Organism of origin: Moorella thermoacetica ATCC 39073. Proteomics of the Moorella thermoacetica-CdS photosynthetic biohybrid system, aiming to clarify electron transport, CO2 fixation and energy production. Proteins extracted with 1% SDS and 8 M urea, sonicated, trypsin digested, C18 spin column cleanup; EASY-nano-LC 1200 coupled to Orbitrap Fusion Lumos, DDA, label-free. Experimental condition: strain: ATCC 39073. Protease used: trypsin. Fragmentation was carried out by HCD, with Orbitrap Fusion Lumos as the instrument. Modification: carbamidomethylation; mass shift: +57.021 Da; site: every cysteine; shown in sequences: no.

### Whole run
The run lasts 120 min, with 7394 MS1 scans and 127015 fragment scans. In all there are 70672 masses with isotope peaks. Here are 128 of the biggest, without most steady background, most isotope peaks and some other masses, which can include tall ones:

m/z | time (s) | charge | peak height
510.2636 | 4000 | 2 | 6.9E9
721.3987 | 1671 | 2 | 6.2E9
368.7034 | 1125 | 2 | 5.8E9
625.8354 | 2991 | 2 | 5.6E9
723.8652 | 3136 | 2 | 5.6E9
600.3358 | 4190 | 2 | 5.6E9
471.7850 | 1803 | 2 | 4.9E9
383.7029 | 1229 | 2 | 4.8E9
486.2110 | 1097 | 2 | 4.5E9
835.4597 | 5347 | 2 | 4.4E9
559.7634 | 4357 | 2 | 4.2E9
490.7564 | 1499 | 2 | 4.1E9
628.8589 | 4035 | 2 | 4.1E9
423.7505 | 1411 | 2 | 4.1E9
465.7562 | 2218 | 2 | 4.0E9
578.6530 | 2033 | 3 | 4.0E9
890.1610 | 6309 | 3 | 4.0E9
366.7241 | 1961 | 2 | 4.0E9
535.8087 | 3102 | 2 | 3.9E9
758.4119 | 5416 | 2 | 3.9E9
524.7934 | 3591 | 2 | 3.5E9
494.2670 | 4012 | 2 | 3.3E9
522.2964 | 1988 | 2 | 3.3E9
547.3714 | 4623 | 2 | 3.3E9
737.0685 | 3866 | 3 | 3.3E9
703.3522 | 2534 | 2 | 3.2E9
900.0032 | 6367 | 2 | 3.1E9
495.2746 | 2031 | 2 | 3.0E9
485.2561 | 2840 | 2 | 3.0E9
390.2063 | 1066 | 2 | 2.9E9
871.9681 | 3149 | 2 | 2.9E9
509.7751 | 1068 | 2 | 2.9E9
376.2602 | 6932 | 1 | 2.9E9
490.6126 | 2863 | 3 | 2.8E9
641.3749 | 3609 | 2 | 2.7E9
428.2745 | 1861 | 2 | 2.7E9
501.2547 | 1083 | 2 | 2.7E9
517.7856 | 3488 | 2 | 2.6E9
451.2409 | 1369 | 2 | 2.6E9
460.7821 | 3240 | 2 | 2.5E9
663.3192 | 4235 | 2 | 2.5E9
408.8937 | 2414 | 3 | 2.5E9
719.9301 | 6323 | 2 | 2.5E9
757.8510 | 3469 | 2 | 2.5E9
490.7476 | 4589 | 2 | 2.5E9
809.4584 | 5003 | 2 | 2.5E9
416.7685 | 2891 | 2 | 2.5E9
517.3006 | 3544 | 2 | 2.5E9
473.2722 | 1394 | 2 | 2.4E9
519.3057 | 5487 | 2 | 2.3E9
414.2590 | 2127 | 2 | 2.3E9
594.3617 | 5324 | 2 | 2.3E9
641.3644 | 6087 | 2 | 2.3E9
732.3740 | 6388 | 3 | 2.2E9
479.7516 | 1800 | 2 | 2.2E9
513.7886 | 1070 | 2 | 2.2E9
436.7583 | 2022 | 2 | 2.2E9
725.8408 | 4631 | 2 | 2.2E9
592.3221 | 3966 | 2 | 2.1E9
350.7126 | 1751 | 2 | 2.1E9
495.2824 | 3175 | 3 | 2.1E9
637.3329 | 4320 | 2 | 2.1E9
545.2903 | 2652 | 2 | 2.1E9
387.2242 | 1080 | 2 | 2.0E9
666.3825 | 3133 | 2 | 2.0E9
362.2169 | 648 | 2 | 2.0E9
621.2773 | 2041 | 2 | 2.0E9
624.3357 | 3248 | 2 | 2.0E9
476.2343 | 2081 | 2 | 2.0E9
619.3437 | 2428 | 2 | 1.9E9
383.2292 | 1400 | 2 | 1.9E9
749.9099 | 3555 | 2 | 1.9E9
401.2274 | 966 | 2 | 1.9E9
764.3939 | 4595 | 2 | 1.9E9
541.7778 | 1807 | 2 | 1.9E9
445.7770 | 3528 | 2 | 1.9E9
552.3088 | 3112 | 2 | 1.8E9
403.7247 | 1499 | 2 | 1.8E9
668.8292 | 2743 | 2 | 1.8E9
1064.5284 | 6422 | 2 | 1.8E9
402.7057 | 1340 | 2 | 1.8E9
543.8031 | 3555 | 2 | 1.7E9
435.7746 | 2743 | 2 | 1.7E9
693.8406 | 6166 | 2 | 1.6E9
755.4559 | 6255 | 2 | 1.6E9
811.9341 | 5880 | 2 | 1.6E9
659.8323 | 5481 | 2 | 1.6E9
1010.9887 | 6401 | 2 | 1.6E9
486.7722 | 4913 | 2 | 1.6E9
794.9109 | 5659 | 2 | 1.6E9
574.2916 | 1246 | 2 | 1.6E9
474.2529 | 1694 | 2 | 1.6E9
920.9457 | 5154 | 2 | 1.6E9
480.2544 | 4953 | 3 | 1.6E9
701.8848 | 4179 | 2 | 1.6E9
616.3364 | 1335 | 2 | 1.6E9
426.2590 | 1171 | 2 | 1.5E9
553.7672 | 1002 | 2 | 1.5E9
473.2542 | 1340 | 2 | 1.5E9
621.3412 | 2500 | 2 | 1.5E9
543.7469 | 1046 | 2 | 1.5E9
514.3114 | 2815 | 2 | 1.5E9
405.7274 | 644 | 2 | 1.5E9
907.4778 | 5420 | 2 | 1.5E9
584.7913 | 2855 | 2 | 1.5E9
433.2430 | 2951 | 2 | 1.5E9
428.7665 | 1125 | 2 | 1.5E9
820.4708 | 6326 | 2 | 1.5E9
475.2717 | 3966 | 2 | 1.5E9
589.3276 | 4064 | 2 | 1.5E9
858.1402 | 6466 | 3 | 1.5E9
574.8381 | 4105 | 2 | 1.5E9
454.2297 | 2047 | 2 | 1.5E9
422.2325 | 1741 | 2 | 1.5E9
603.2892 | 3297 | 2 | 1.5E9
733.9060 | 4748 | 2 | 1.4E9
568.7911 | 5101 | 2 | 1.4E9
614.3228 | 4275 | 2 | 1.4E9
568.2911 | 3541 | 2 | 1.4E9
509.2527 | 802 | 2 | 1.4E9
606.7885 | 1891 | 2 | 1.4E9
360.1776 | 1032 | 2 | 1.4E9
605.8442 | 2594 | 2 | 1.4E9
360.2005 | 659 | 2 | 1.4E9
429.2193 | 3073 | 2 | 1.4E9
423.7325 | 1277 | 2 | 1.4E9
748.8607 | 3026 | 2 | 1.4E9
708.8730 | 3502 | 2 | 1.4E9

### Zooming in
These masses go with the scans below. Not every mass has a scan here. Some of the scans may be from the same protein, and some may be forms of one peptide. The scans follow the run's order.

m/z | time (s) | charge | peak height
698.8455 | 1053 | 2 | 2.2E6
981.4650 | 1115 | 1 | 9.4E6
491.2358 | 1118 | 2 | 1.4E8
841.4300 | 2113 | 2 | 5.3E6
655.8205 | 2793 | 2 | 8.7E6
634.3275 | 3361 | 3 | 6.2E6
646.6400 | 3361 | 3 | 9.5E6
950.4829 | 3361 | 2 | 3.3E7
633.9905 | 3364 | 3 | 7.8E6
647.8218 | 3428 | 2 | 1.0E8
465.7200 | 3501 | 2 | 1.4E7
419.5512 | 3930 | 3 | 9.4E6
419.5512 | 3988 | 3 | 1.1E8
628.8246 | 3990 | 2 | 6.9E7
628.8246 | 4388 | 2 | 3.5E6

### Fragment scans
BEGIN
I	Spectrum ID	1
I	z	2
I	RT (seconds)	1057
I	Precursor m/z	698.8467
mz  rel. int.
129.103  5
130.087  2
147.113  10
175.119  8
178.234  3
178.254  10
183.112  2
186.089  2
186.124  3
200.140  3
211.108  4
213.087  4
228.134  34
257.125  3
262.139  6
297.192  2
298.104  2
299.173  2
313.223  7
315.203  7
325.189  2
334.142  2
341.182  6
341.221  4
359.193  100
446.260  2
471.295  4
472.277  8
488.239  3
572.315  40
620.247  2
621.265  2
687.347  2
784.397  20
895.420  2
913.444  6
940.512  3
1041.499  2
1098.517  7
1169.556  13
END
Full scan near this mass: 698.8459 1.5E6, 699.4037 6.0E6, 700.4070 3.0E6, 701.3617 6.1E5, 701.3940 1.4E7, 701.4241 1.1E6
Rank 1: VQAGQEPDPATGAR (prob. 0.99)
Source protein: O-succinylhomoserine sulfhydrylase (Moth_1309, Q2RIW7)
Fragment annotation:
y1 175.119
y6 572.315
y7 687.347
y8 784.397
y9 913.444
y10 1041.499
y11 1098.517
y12 1169.556
b2 228.134
b3 299.173
y9-H2O 895.420
b2-NH3 211.108
a2 200.140
GQ internal 186.089
PD internal 213.087
QAG internal 257.125

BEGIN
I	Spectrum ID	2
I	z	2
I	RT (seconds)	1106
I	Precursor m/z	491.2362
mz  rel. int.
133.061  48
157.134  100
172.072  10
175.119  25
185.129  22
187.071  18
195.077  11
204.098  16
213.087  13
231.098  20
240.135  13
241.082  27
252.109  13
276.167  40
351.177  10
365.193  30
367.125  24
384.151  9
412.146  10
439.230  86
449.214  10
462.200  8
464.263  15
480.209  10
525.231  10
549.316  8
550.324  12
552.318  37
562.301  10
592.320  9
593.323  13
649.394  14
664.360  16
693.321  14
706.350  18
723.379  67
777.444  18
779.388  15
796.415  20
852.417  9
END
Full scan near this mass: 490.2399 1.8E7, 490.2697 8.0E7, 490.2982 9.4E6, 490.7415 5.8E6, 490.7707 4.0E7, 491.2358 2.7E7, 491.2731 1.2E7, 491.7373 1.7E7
Rank 1: EEGNIYTR (prob. 0.99)
Source protein: O-succinylhomoserine sulfhydrylase (Moth_1309, Q2RIW7)
Fragment annotation:
y1 175.119
y2 276.167
y3 439.230
y4 552.318
y6 723.379
y7 852.417
y6-NH3 706.350
b2-H2O 241.082
b4-H2O 412.146
b5-H2O 525.231
a2 231.098

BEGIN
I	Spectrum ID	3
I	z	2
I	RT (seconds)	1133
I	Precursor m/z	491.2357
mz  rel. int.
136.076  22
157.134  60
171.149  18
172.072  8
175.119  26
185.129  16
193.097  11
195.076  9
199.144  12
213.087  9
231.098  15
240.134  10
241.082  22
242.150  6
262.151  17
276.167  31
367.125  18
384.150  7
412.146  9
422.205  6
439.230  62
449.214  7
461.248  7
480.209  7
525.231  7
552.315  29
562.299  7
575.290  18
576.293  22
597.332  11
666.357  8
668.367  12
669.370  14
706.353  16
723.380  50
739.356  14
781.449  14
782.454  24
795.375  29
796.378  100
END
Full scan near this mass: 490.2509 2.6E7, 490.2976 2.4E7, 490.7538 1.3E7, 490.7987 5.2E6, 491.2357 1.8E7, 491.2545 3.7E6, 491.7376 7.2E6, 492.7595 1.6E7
The same precursor as scan 2 and at about the same time. Recurring here: scan 2's y1, y2, y3, y4 and y6.
Rank 1: EEGNIYTR (prob. 0.99)
Source protein: O-succinylhomoserine sulfhydrylase (Moth_1309, Q2RIW7)
Fragment annotation:
y1 175.119
y2 276.167
y3 439.230
y4 552.315
y5 666.357
y6 723.380
y3-NH3 422.205
y6-NH3 706.353
b2-H2O 241.082
b4-H2O 412.146
b5-H2O 525.231
a2 231.098
imm Y 136.076
Looks chimeric with: ALGYNTNAR [z=2] - b2 185.129, b3 242.150, y4 461.248, y5 575.290, y7 795.375

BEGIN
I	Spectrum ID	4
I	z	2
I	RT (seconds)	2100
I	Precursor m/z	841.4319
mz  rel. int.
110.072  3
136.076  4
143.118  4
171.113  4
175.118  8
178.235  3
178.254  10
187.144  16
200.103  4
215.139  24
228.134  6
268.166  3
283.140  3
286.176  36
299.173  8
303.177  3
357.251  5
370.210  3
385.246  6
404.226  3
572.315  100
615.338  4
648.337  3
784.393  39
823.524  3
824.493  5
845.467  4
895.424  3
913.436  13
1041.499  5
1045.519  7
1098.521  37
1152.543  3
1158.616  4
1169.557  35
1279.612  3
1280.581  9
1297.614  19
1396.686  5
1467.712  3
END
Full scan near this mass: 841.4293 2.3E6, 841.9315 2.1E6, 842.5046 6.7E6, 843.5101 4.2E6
Compared with scan 1, the neutral mass is about 285.17 Da heavier. Shared peaks include that scan's y1, y6, y8, y9, y10, y11 and y12.
Rank 1: TLAVQAGQEPDPATGAR (prob. 0.99)
Source protein: O-succinylhomoserine sulfhydrylase (Moth_1309, Q2RIW7)
Fragment annotation:
y1 175.118
y3 303.177
y4 404.226
y6 572.315
y8 784.393
y9 913.436
y10 1041.499
y11 1098.521
y12 1169.557
y13 1297.614
y14 1396.686
y15 1467.712
b2 215.139
b3 286.176
b4 385.246
y9-H2O 895.424
y12-NH3 1152.543
y13-H2O 1279.612
y13-NH3 1280.581
b3-H2O 268.166
a2 187.144
a4 357.251
AV-CO internal 143.118
AV internal 171.113
QA internal 200.103
VQ internal 228.134
AVQ internal 299.173
AVQA internal 370.210

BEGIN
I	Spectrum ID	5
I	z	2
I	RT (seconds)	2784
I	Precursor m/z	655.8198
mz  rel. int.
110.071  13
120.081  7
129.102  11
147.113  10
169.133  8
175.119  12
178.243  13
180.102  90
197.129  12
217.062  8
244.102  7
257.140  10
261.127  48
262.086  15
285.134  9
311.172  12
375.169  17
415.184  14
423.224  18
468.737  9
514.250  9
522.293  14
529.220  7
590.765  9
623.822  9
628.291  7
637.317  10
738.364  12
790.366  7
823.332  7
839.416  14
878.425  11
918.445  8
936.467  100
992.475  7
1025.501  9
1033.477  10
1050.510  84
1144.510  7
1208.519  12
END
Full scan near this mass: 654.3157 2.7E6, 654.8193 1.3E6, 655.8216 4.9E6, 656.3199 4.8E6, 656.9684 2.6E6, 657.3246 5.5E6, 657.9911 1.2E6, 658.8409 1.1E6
Rank 1: IM[+15.9949]NPTTDVFEK (prob. 0.99)
Source protein: O-succinylhomoserine sulfhydrylase (Moth_1309, Q2RIW7)
Fragment annotation:
y1 147.113
y3 423.224
y4 522.293
y5 637.317
y6 738.364
y7 839.416
y8 936.467
y8++ 468.737
y9 1050.510
b2 261.127
b3 375.169
y1-H2O 129.102
y9-NH3 1033.477
y10-NH3++ 590.765
b2-CH4SO 197.129
b3-CH4SO 311.172
prec-CH4SO++ 623.822
M[+15.9949]N internal 262.086
PTTD internal 415.184
PTTDV internal 514.250
imm F 120.081

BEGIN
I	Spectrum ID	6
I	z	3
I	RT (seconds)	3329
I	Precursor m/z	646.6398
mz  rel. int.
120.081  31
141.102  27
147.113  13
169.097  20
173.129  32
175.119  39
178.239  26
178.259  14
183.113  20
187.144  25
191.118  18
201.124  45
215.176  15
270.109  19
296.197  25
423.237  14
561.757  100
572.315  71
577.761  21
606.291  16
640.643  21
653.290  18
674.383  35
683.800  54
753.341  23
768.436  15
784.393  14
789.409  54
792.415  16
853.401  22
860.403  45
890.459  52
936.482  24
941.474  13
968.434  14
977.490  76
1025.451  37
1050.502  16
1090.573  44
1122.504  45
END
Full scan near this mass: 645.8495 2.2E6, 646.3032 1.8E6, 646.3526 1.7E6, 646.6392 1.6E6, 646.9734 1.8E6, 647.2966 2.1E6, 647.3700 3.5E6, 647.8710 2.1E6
Rank 1: FATLAVQAGQEPDPATGAR with a calcium ion in place of two protons (+37.947 Da); the site is not settled (prob. 0.40)
Source protein: O-succinylhomoserine sulfhydrylase (Moth_1309, Q2RIW7), if the peptide is right
Fragment annotation:
y1 175.119
y6 572.315
y8 784.393
y15++ 753.341
y17++ 860.403
a2 191.118
imm F 120.081

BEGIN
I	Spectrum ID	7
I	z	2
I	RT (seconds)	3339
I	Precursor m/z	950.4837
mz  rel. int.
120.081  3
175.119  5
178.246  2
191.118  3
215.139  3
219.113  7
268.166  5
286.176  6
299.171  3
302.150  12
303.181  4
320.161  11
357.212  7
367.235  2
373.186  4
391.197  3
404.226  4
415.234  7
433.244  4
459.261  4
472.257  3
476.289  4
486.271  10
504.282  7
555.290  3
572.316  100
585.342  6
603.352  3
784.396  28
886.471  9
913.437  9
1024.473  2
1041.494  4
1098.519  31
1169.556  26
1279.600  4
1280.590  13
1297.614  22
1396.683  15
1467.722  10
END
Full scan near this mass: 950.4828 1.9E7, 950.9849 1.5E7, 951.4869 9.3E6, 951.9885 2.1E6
Compared with scan 4, the neutral mass is about 218.10 Da heavier. The peaks in common include scan 4's y8, y9, y10, y11, y12, y13, y14 and y15. Moved by the same mass: that scan's b2 to 433.244 (b4 here), b3 to 504.282 (b5 here), b4 to 603.352 (b6 here).
Rank 1: FATLAVQAGQEPDPATGAR (prob. 0.99)
Source protein: O-succinylhomoserine sulfhydrylase (Moth_1309, Q2RIW7)
Fragment annotation:
y1 175.119
y3 303.181
y4 404.226
y6 572.316
y8 784.396
y9 913.437
y10 1041.494
y11 1098.519
y12 1169.556
y13 1297.614
y14 1396.683
y15 1467.722
b2 219.113
b3 320.161
b4 433.244
b5 504.282
b6 603.352
y6-NH3 555.290
y10-NH3 1024.473
y13-H2O 1279.600
y13-NH3 1280.590
b3-H2O 302.150
b4-H2O 415.234
b5-H2O 486.271
b6-H2O 585.342
a2 191.118
a5 476.289
TL internal 215.139
ATL-H2O internal 268.166
ATL internal 286.176
AVQ internal 299.171
ATLA internal 357.212
imm F 120.081

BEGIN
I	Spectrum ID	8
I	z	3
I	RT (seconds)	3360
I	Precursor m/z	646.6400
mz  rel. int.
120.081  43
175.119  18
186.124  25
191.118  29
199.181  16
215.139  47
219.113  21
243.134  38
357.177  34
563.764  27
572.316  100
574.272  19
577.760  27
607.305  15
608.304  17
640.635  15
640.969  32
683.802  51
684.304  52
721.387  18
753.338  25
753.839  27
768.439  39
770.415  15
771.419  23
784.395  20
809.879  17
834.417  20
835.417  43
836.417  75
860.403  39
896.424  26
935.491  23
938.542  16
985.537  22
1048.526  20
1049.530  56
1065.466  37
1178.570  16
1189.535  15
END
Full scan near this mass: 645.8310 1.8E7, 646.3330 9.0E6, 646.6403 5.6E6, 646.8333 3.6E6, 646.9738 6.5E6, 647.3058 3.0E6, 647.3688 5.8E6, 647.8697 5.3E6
Rank 1: FATLAVQAGQEPDPATGAR with a calcium ion in place of two protons (+37.947 Da); the site is not settled (prob. 0.40)
Source protein: O-succinylhomoserine sulfhydrylase (Moth_1309, Q2RIW7), if the peptide is right
Fragment annotation:
y1 175.119
y6 572.316
y8 784.395
y15++ 753.338
y16++ 809.879
y17++ 860.403
b2 219.113
a2 191.118
prec-H2O+++ 640.635
prec-NH3+++ 640.969
imm F 120.081
y15++ 13C 753.839

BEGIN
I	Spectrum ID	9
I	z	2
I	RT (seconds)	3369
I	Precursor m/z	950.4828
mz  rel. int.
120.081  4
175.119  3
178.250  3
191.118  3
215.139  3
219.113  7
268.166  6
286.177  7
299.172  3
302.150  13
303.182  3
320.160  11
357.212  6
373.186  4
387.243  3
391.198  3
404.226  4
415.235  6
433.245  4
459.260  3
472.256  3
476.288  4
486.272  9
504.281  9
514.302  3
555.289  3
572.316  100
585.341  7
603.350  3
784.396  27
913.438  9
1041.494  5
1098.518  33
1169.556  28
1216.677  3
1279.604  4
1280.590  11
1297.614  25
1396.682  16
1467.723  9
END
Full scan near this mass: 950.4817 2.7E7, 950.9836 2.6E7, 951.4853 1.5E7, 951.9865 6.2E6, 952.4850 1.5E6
The same precursor as scan 7. Recurring here: scan 7's y8, y9, y10, y11, y12, y13, y14 and y15.
Rank 1: FATLAVQAGQEPDPATGAR (prob. 0.99)
Source protein: O-succinylhomoserine sulfhydrylase (Moth_1309, Q2RIW7)
Fragment annotation:
y1 175.119
y4 404.226
y6 572.316
y8 784.396
y9 913.438
y10 1041.494
y11 1098.518
y12 1169.556
y13 1297.614
y14 1396.682
y15 1467.723
b2 219.113
b3 320.160
b4 433.245
b5 504.281
b6 603.350
y6-NH3 555.289
y13-H2O 1279.604
y13-NH3 1280.590
b3-H2O 302.150
b4-H2O 415.235
b5-H2O 486.272
b6-H2O 585.341
a2 191.118
a5 476.288
TL internal 215.139
ATL-H2O internal 268.166
ATL internal 286.177
AVQ internal 299.172
ATLA internal 357.212
imm F 120.081

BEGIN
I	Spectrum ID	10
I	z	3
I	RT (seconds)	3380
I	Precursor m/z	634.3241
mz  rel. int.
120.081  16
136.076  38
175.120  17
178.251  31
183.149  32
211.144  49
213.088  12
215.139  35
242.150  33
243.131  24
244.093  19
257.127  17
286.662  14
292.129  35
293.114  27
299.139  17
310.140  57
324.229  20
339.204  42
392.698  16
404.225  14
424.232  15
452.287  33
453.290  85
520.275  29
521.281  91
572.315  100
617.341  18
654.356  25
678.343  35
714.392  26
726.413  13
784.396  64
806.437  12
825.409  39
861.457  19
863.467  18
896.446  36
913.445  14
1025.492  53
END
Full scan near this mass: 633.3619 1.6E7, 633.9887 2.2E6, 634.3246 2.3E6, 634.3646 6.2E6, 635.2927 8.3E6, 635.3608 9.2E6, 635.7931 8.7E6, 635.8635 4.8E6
Rank 1: FATLAVQAGQEPDPATGAR isolated at M+1 (prob. 0.90)
Source protein: O-succinylhomoserine sulfhydrylase (Moth_1309, Q2RIW7)
Fragment annotation:
y1 175.120
y4 404.225
y6 572.315
y6++ 286.662
y8 784.396
y8++ 392.698
y9 913.445
b7-NH3 714.392
QAG internal 257.127
PDP internal 310.140
imm F 120.081

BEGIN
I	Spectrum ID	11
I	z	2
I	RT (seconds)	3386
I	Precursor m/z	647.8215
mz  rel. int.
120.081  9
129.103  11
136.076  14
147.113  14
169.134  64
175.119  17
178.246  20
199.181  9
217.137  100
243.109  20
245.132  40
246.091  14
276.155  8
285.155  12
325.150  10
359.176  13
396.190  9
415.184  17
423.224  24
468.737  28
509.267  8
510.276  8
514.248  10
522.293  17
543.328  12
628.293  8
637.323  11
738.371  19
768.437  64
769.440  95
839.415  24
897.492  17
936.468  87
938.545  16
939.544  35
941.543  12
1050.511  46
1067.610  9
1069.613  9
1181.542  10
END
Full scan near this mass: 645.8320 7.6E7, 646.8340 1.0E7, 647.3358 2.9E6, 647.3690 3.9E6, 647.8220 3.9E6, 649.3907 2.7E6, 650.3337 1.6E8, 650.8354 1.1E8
Against scan 5, the neutral mass is about 16.00 Da lighter. The peaks in common include that scan's y3, y4, y5, y6, y7, y8, y8++ and y9. Moved by the same mass: scan 5's b2 to 245.132, b3 to 359.176.
Rank 1: IMNPTTDVFEK (prob. 0.99)
Source protein: O-succinylhomoserine sulfhydrylase (Moth_1309, Q2RIW7)
Fragment annotation:
y1 147.113
y2 276.155
y3 423.224
y4 522.293
y5 637.323
y6 738.371
y7 839.415
y8 936.468
y8++ 468.737
y9 1050.511
y10 1181.542
b2 245.132
b3 359.176
y1-H2O 129.103
a2 217.137
MN internal 246.091
PTTD internal 415.184
PTTDV internal 514.248
imm F 120.081
Looks chimeric with: AGNLGLPQPSLAR [z=2] - y1 175.119, b3 243.109, y5 543.328, y7 768.437, y9 938.545

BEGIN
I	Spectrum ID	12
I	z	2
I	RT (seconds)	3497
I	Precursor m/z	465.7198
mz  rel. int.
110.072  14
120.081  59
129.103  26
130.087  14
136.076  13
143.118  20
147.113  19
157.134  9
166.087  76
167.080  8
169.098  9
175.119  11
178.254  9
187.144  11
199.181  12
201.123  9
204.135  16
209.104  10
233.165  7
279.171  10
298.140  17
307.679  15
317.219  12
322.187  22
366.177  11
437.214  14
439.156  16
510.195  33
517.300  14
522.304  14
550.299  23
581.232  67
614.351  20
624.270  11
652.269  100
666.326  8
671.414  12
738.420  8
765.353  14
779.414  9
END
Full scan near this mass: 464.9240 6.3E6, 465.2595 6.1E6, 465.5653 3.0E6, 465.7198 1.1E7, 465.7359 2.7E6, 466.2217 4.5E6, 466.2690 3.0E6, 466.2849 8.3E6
Rank 1: DADHAAALF (prob. 0.99)
Source protein: O-succinylhomoserine sulfhydrylase (Moth_1309, Q2RIW7)
Fragment annotation:
y1 166.087
y2 279.171
b4 439.156
b5 510.195
b6 581.232
b7 652.269
b8 765.353
a7 624.270
HA internal 209.104
imm H 110.072
imm F 120.081

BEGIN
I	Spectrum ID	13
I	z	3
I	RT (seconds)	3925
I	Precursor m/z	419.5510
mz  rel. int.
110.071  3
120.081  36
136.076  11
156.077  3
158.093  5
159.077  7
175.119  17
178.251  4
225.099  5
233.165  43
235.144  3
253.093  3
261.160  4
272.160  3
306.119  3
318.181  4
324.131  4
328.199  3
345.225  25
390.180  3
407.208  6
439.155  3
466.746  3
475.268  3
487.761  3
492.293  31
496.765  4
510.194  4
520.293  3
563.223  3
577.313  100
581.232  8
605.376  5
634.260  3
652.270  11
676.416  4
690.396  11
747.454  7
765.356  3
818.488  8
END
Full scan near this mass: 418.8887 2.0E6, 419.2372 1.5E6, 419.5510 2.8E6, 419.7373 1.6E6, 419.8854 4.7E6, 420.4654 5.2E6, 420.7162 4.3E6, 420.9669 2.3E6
Against scan 12, this peptide measures about 326.21 Da heavier. The peaks in common include scan 12's b4, b5, b6, b7 and b8. Moved by the same mass: that scan's y1 to 492.293 (y4 here), y2 to 605.376 (y5 here).
Rank 1: DADHAAALFGLR (prob. 0.98)
Source protein: O-succinylhomoserine sulfhydrylase (Moth_1309, Q2RIW7)
Fragment annotation:
y1 175.119
y3 345.225
y4 492.293
y5 605.376
y6 676.416
y7 747.454
y8 818.488
b4 439.155
b5 510.194
b6 581.232
b7 652.270
b8 765.356
y1-NH3 158.093
y3-NH3 328.199
y4-NH3 475.268
b6-H2O 563.223
b7-H2O 634.260
a2 159.077
DH-CO internal 225.099
LF-CO internal 233.165
DH internal 253.093
LF internal 261.160
LFG internal 318.181
ADH internal 324.131
imm H 110.071
imm F 120.081

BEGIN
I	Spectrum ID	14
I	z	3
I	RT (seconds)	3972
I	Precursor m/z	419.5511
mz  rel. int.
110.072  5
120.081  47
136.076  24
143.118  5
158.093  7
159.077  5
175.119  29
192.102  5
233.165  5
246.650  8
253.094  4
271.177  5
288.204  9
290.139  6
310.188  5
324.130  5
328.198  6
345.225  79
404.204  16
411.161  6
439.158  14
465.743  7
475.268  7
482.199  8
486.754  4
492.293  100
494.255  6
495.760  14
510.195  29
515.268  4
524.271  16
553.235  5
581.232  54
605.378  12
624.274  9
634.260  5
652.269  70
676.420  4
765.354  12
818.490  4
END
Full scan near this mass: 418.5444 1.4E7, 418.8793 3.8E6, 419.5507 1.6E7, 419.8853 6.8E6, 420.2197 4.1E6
Same precursor as scan 13. Shared peaks include that scan's b7, b8, y1, y3, y4, y5, y6 and y8.
Rank 1: DADHAAALFGLR (prob. 0.99)
Source protein: O-succinylhomoserine sulfhydrylase (Moth_1309, Q2RIW7)
Fragment annotation:
y1 175.119
y2 288.204
y3 345.225
y4 492.293
y4++ 246.650
y5 605.378
y6 676.420
y8 818.490
b4 439.158
b5 510.195
b6 581.232
b7 652.269
b8 765.354
y1-NH3 158.093
y2-NH3 271.177
y3-NH3 328.198
y4-NH3 475.268
b7-H2O 634.260
a2 159.077
a4 411.161
a5 482.199
a6 553.235
a7 624.274
DH internal 253.094
ADH internal 324.130
imm H 110.072
imm F 120.081

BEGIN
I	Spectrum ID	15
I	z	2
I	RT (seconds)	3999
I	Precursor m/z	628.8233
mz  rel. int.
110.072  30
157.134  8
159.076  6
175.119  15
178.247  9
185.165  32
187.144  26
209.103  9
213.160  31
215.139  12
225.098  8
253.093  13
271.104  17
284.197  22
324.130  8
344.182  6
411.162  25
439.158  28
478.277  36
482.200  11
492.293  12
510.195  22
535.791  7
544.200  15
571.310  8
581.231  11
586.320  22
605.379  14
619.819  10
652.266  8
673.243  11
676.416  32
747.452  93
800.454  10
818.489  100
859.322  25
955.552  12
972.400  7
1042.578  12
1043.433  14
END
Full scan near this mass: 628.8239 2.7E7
Same neutral mass as scan 14, in a different charge state and at about the same time. Shared peaks include scan 14's b5, b6, b7, y1, y4, y5, y6 and y8.
Rank 1: DADHAAALFGLR (prob. 0.99)
Source protein: O-succinylhomoserine sulfhydrylase (Moth_1309, Q2RIW7)
Fragment annotation:
y1 175.119
y4 492.293
y5 605.379
y6 676.416
y7 747.452
y8 818.489
y9 955.552
y9++ 478.277
y10++ 535.791
y11++ 571.310
b4 439.158
b5 510.195
b6 581.231
b7 652.266
a2 159.076
a4 411.162
a5 482.200
prec-H2O++ 619.819
HA internal 209.103
DH-CO internal 225.098
DH internal 253.093
ADH internal 324.130
imm H 110.072
Looks chimeric with: VLAIWEGSEHD [z=2] - b2 213.160, y2 271.104, b3 284.197, y5 544.200, y6 673.243, y7 859.322, y8 972.400

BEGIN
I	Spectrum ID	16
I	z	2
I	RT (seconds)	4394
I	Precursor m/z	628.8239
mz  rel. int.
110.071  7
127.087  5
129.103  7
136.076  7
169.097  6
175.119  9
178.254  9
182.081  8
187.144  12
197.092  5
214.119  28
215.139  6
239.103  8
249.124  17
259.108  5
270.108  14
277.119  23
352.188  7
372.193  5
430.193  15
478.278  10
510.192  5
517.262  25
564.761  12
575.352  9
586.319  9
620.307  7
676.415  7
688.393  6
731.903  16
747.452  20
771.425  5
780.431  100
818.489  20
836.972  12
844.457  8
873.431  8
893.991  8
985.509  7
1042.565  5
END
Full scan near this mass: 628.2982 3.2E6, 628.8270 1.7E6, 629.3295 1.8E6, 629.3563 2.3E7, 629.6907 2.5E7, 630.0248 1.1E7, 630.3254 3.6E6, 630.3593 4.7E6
The same precursor as scan 15, but 7 min later. Shared peaks include scan 15's b5, y1, y6, y7, y8 and y9++.
Rank 1: DADHAAALFGLR (prob. 0.90)
Source protein: O-succinylhomoserine sulfhydrylase (Moth_1309, Q2RIW7)
Fragment annotation:
y1 175.119
y6 676.415
y7 747.452
y8 818.489
y9++ 478.278
b5 510.192
prec-NH3++ 620.307
imm H 110.071

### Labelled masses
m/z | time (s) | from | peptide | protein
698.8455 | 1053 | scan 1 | VQAGQEPDPATGAR | O-succinylhomoserine sulfhydrylase (Q2RIW7)
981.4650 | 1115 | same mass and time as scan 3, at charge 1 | EEGNIYTR | O-succinylhomoserine sulfhydrylase (Q2RIW7)
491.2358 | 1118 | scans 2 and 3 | EEGNIYTR | O-succinylhomoserine sulfhydrylase (Q2RIW7)
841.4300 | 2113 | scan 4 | TLAVQAGQEPDPATGAR | O-succinylhomoserine sulfhydrylase (Q2RIW7)
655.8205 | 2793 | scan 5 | IM[+15.9949]NPTTDVFEK | O-succinylhomoserine sulfhydrylase (Q2RIW7)
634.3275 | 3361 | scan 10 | FATLAVQAGQEPDPATGAR isolated at M+1 | O-succinylhomoserine sulfhydrylase (Q2RIW7)
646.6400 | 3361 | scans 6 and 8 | FATLAVQAGQEPDPATGAR plus a calcium ion in place of two protons (+37.947 Da), site not determined (only a guess) | O-succinylhomoserine sulfhydrylase (Q2RIW7), if the peptide is right
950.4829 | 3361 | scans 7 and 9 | FATLAVQAGQEPDPATGAR | O-succinylhomoserine sulfhydrylase (Q2RIW7)
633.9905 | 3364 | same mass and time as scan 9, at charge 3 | FATLAVQAGQEPDPATGAR | O-succinylhomoserine sulfhydrylase (Q2RIW7)
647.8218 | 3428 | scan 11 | IMNPTTDVFEK | O-succinylhomoserine sulfhydrylase (Q2RIW7)
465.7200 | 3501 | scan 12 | DADHAAALF | O-succinylhomoserine sulfhydrylase (Q2RIW7)
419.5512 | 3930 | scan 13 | DADHAAALFGLR | O-succinylhomoserine sulfhydrylase (Q2RIW7)
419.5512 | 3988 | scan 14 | DADHAAALFGLR | O-succinylhomoserine sulfhydrylase (Q2RIW7)
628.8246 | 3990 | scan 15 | DADHAAALFGLR | O-succinylhomoserine sulfhydrylase (Q2RIW7)
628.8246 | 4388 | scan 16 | DADHAAALFGLR | O-succinylhomoserine sulfhydrylase (Q2RIW7)

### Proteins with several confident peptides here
- Scans 1, 2, 3, 4, 5, 7, 9, 10, 11, 12, 13, 14, 15 and 16: 7 peptides of O-succinylhomoserine sulfhydrylase (Moth_1309, Q2RIW7). These scans cover residues 9-27 and 41-71 of its 428 residues. Scans 6 and 8 may belong here too.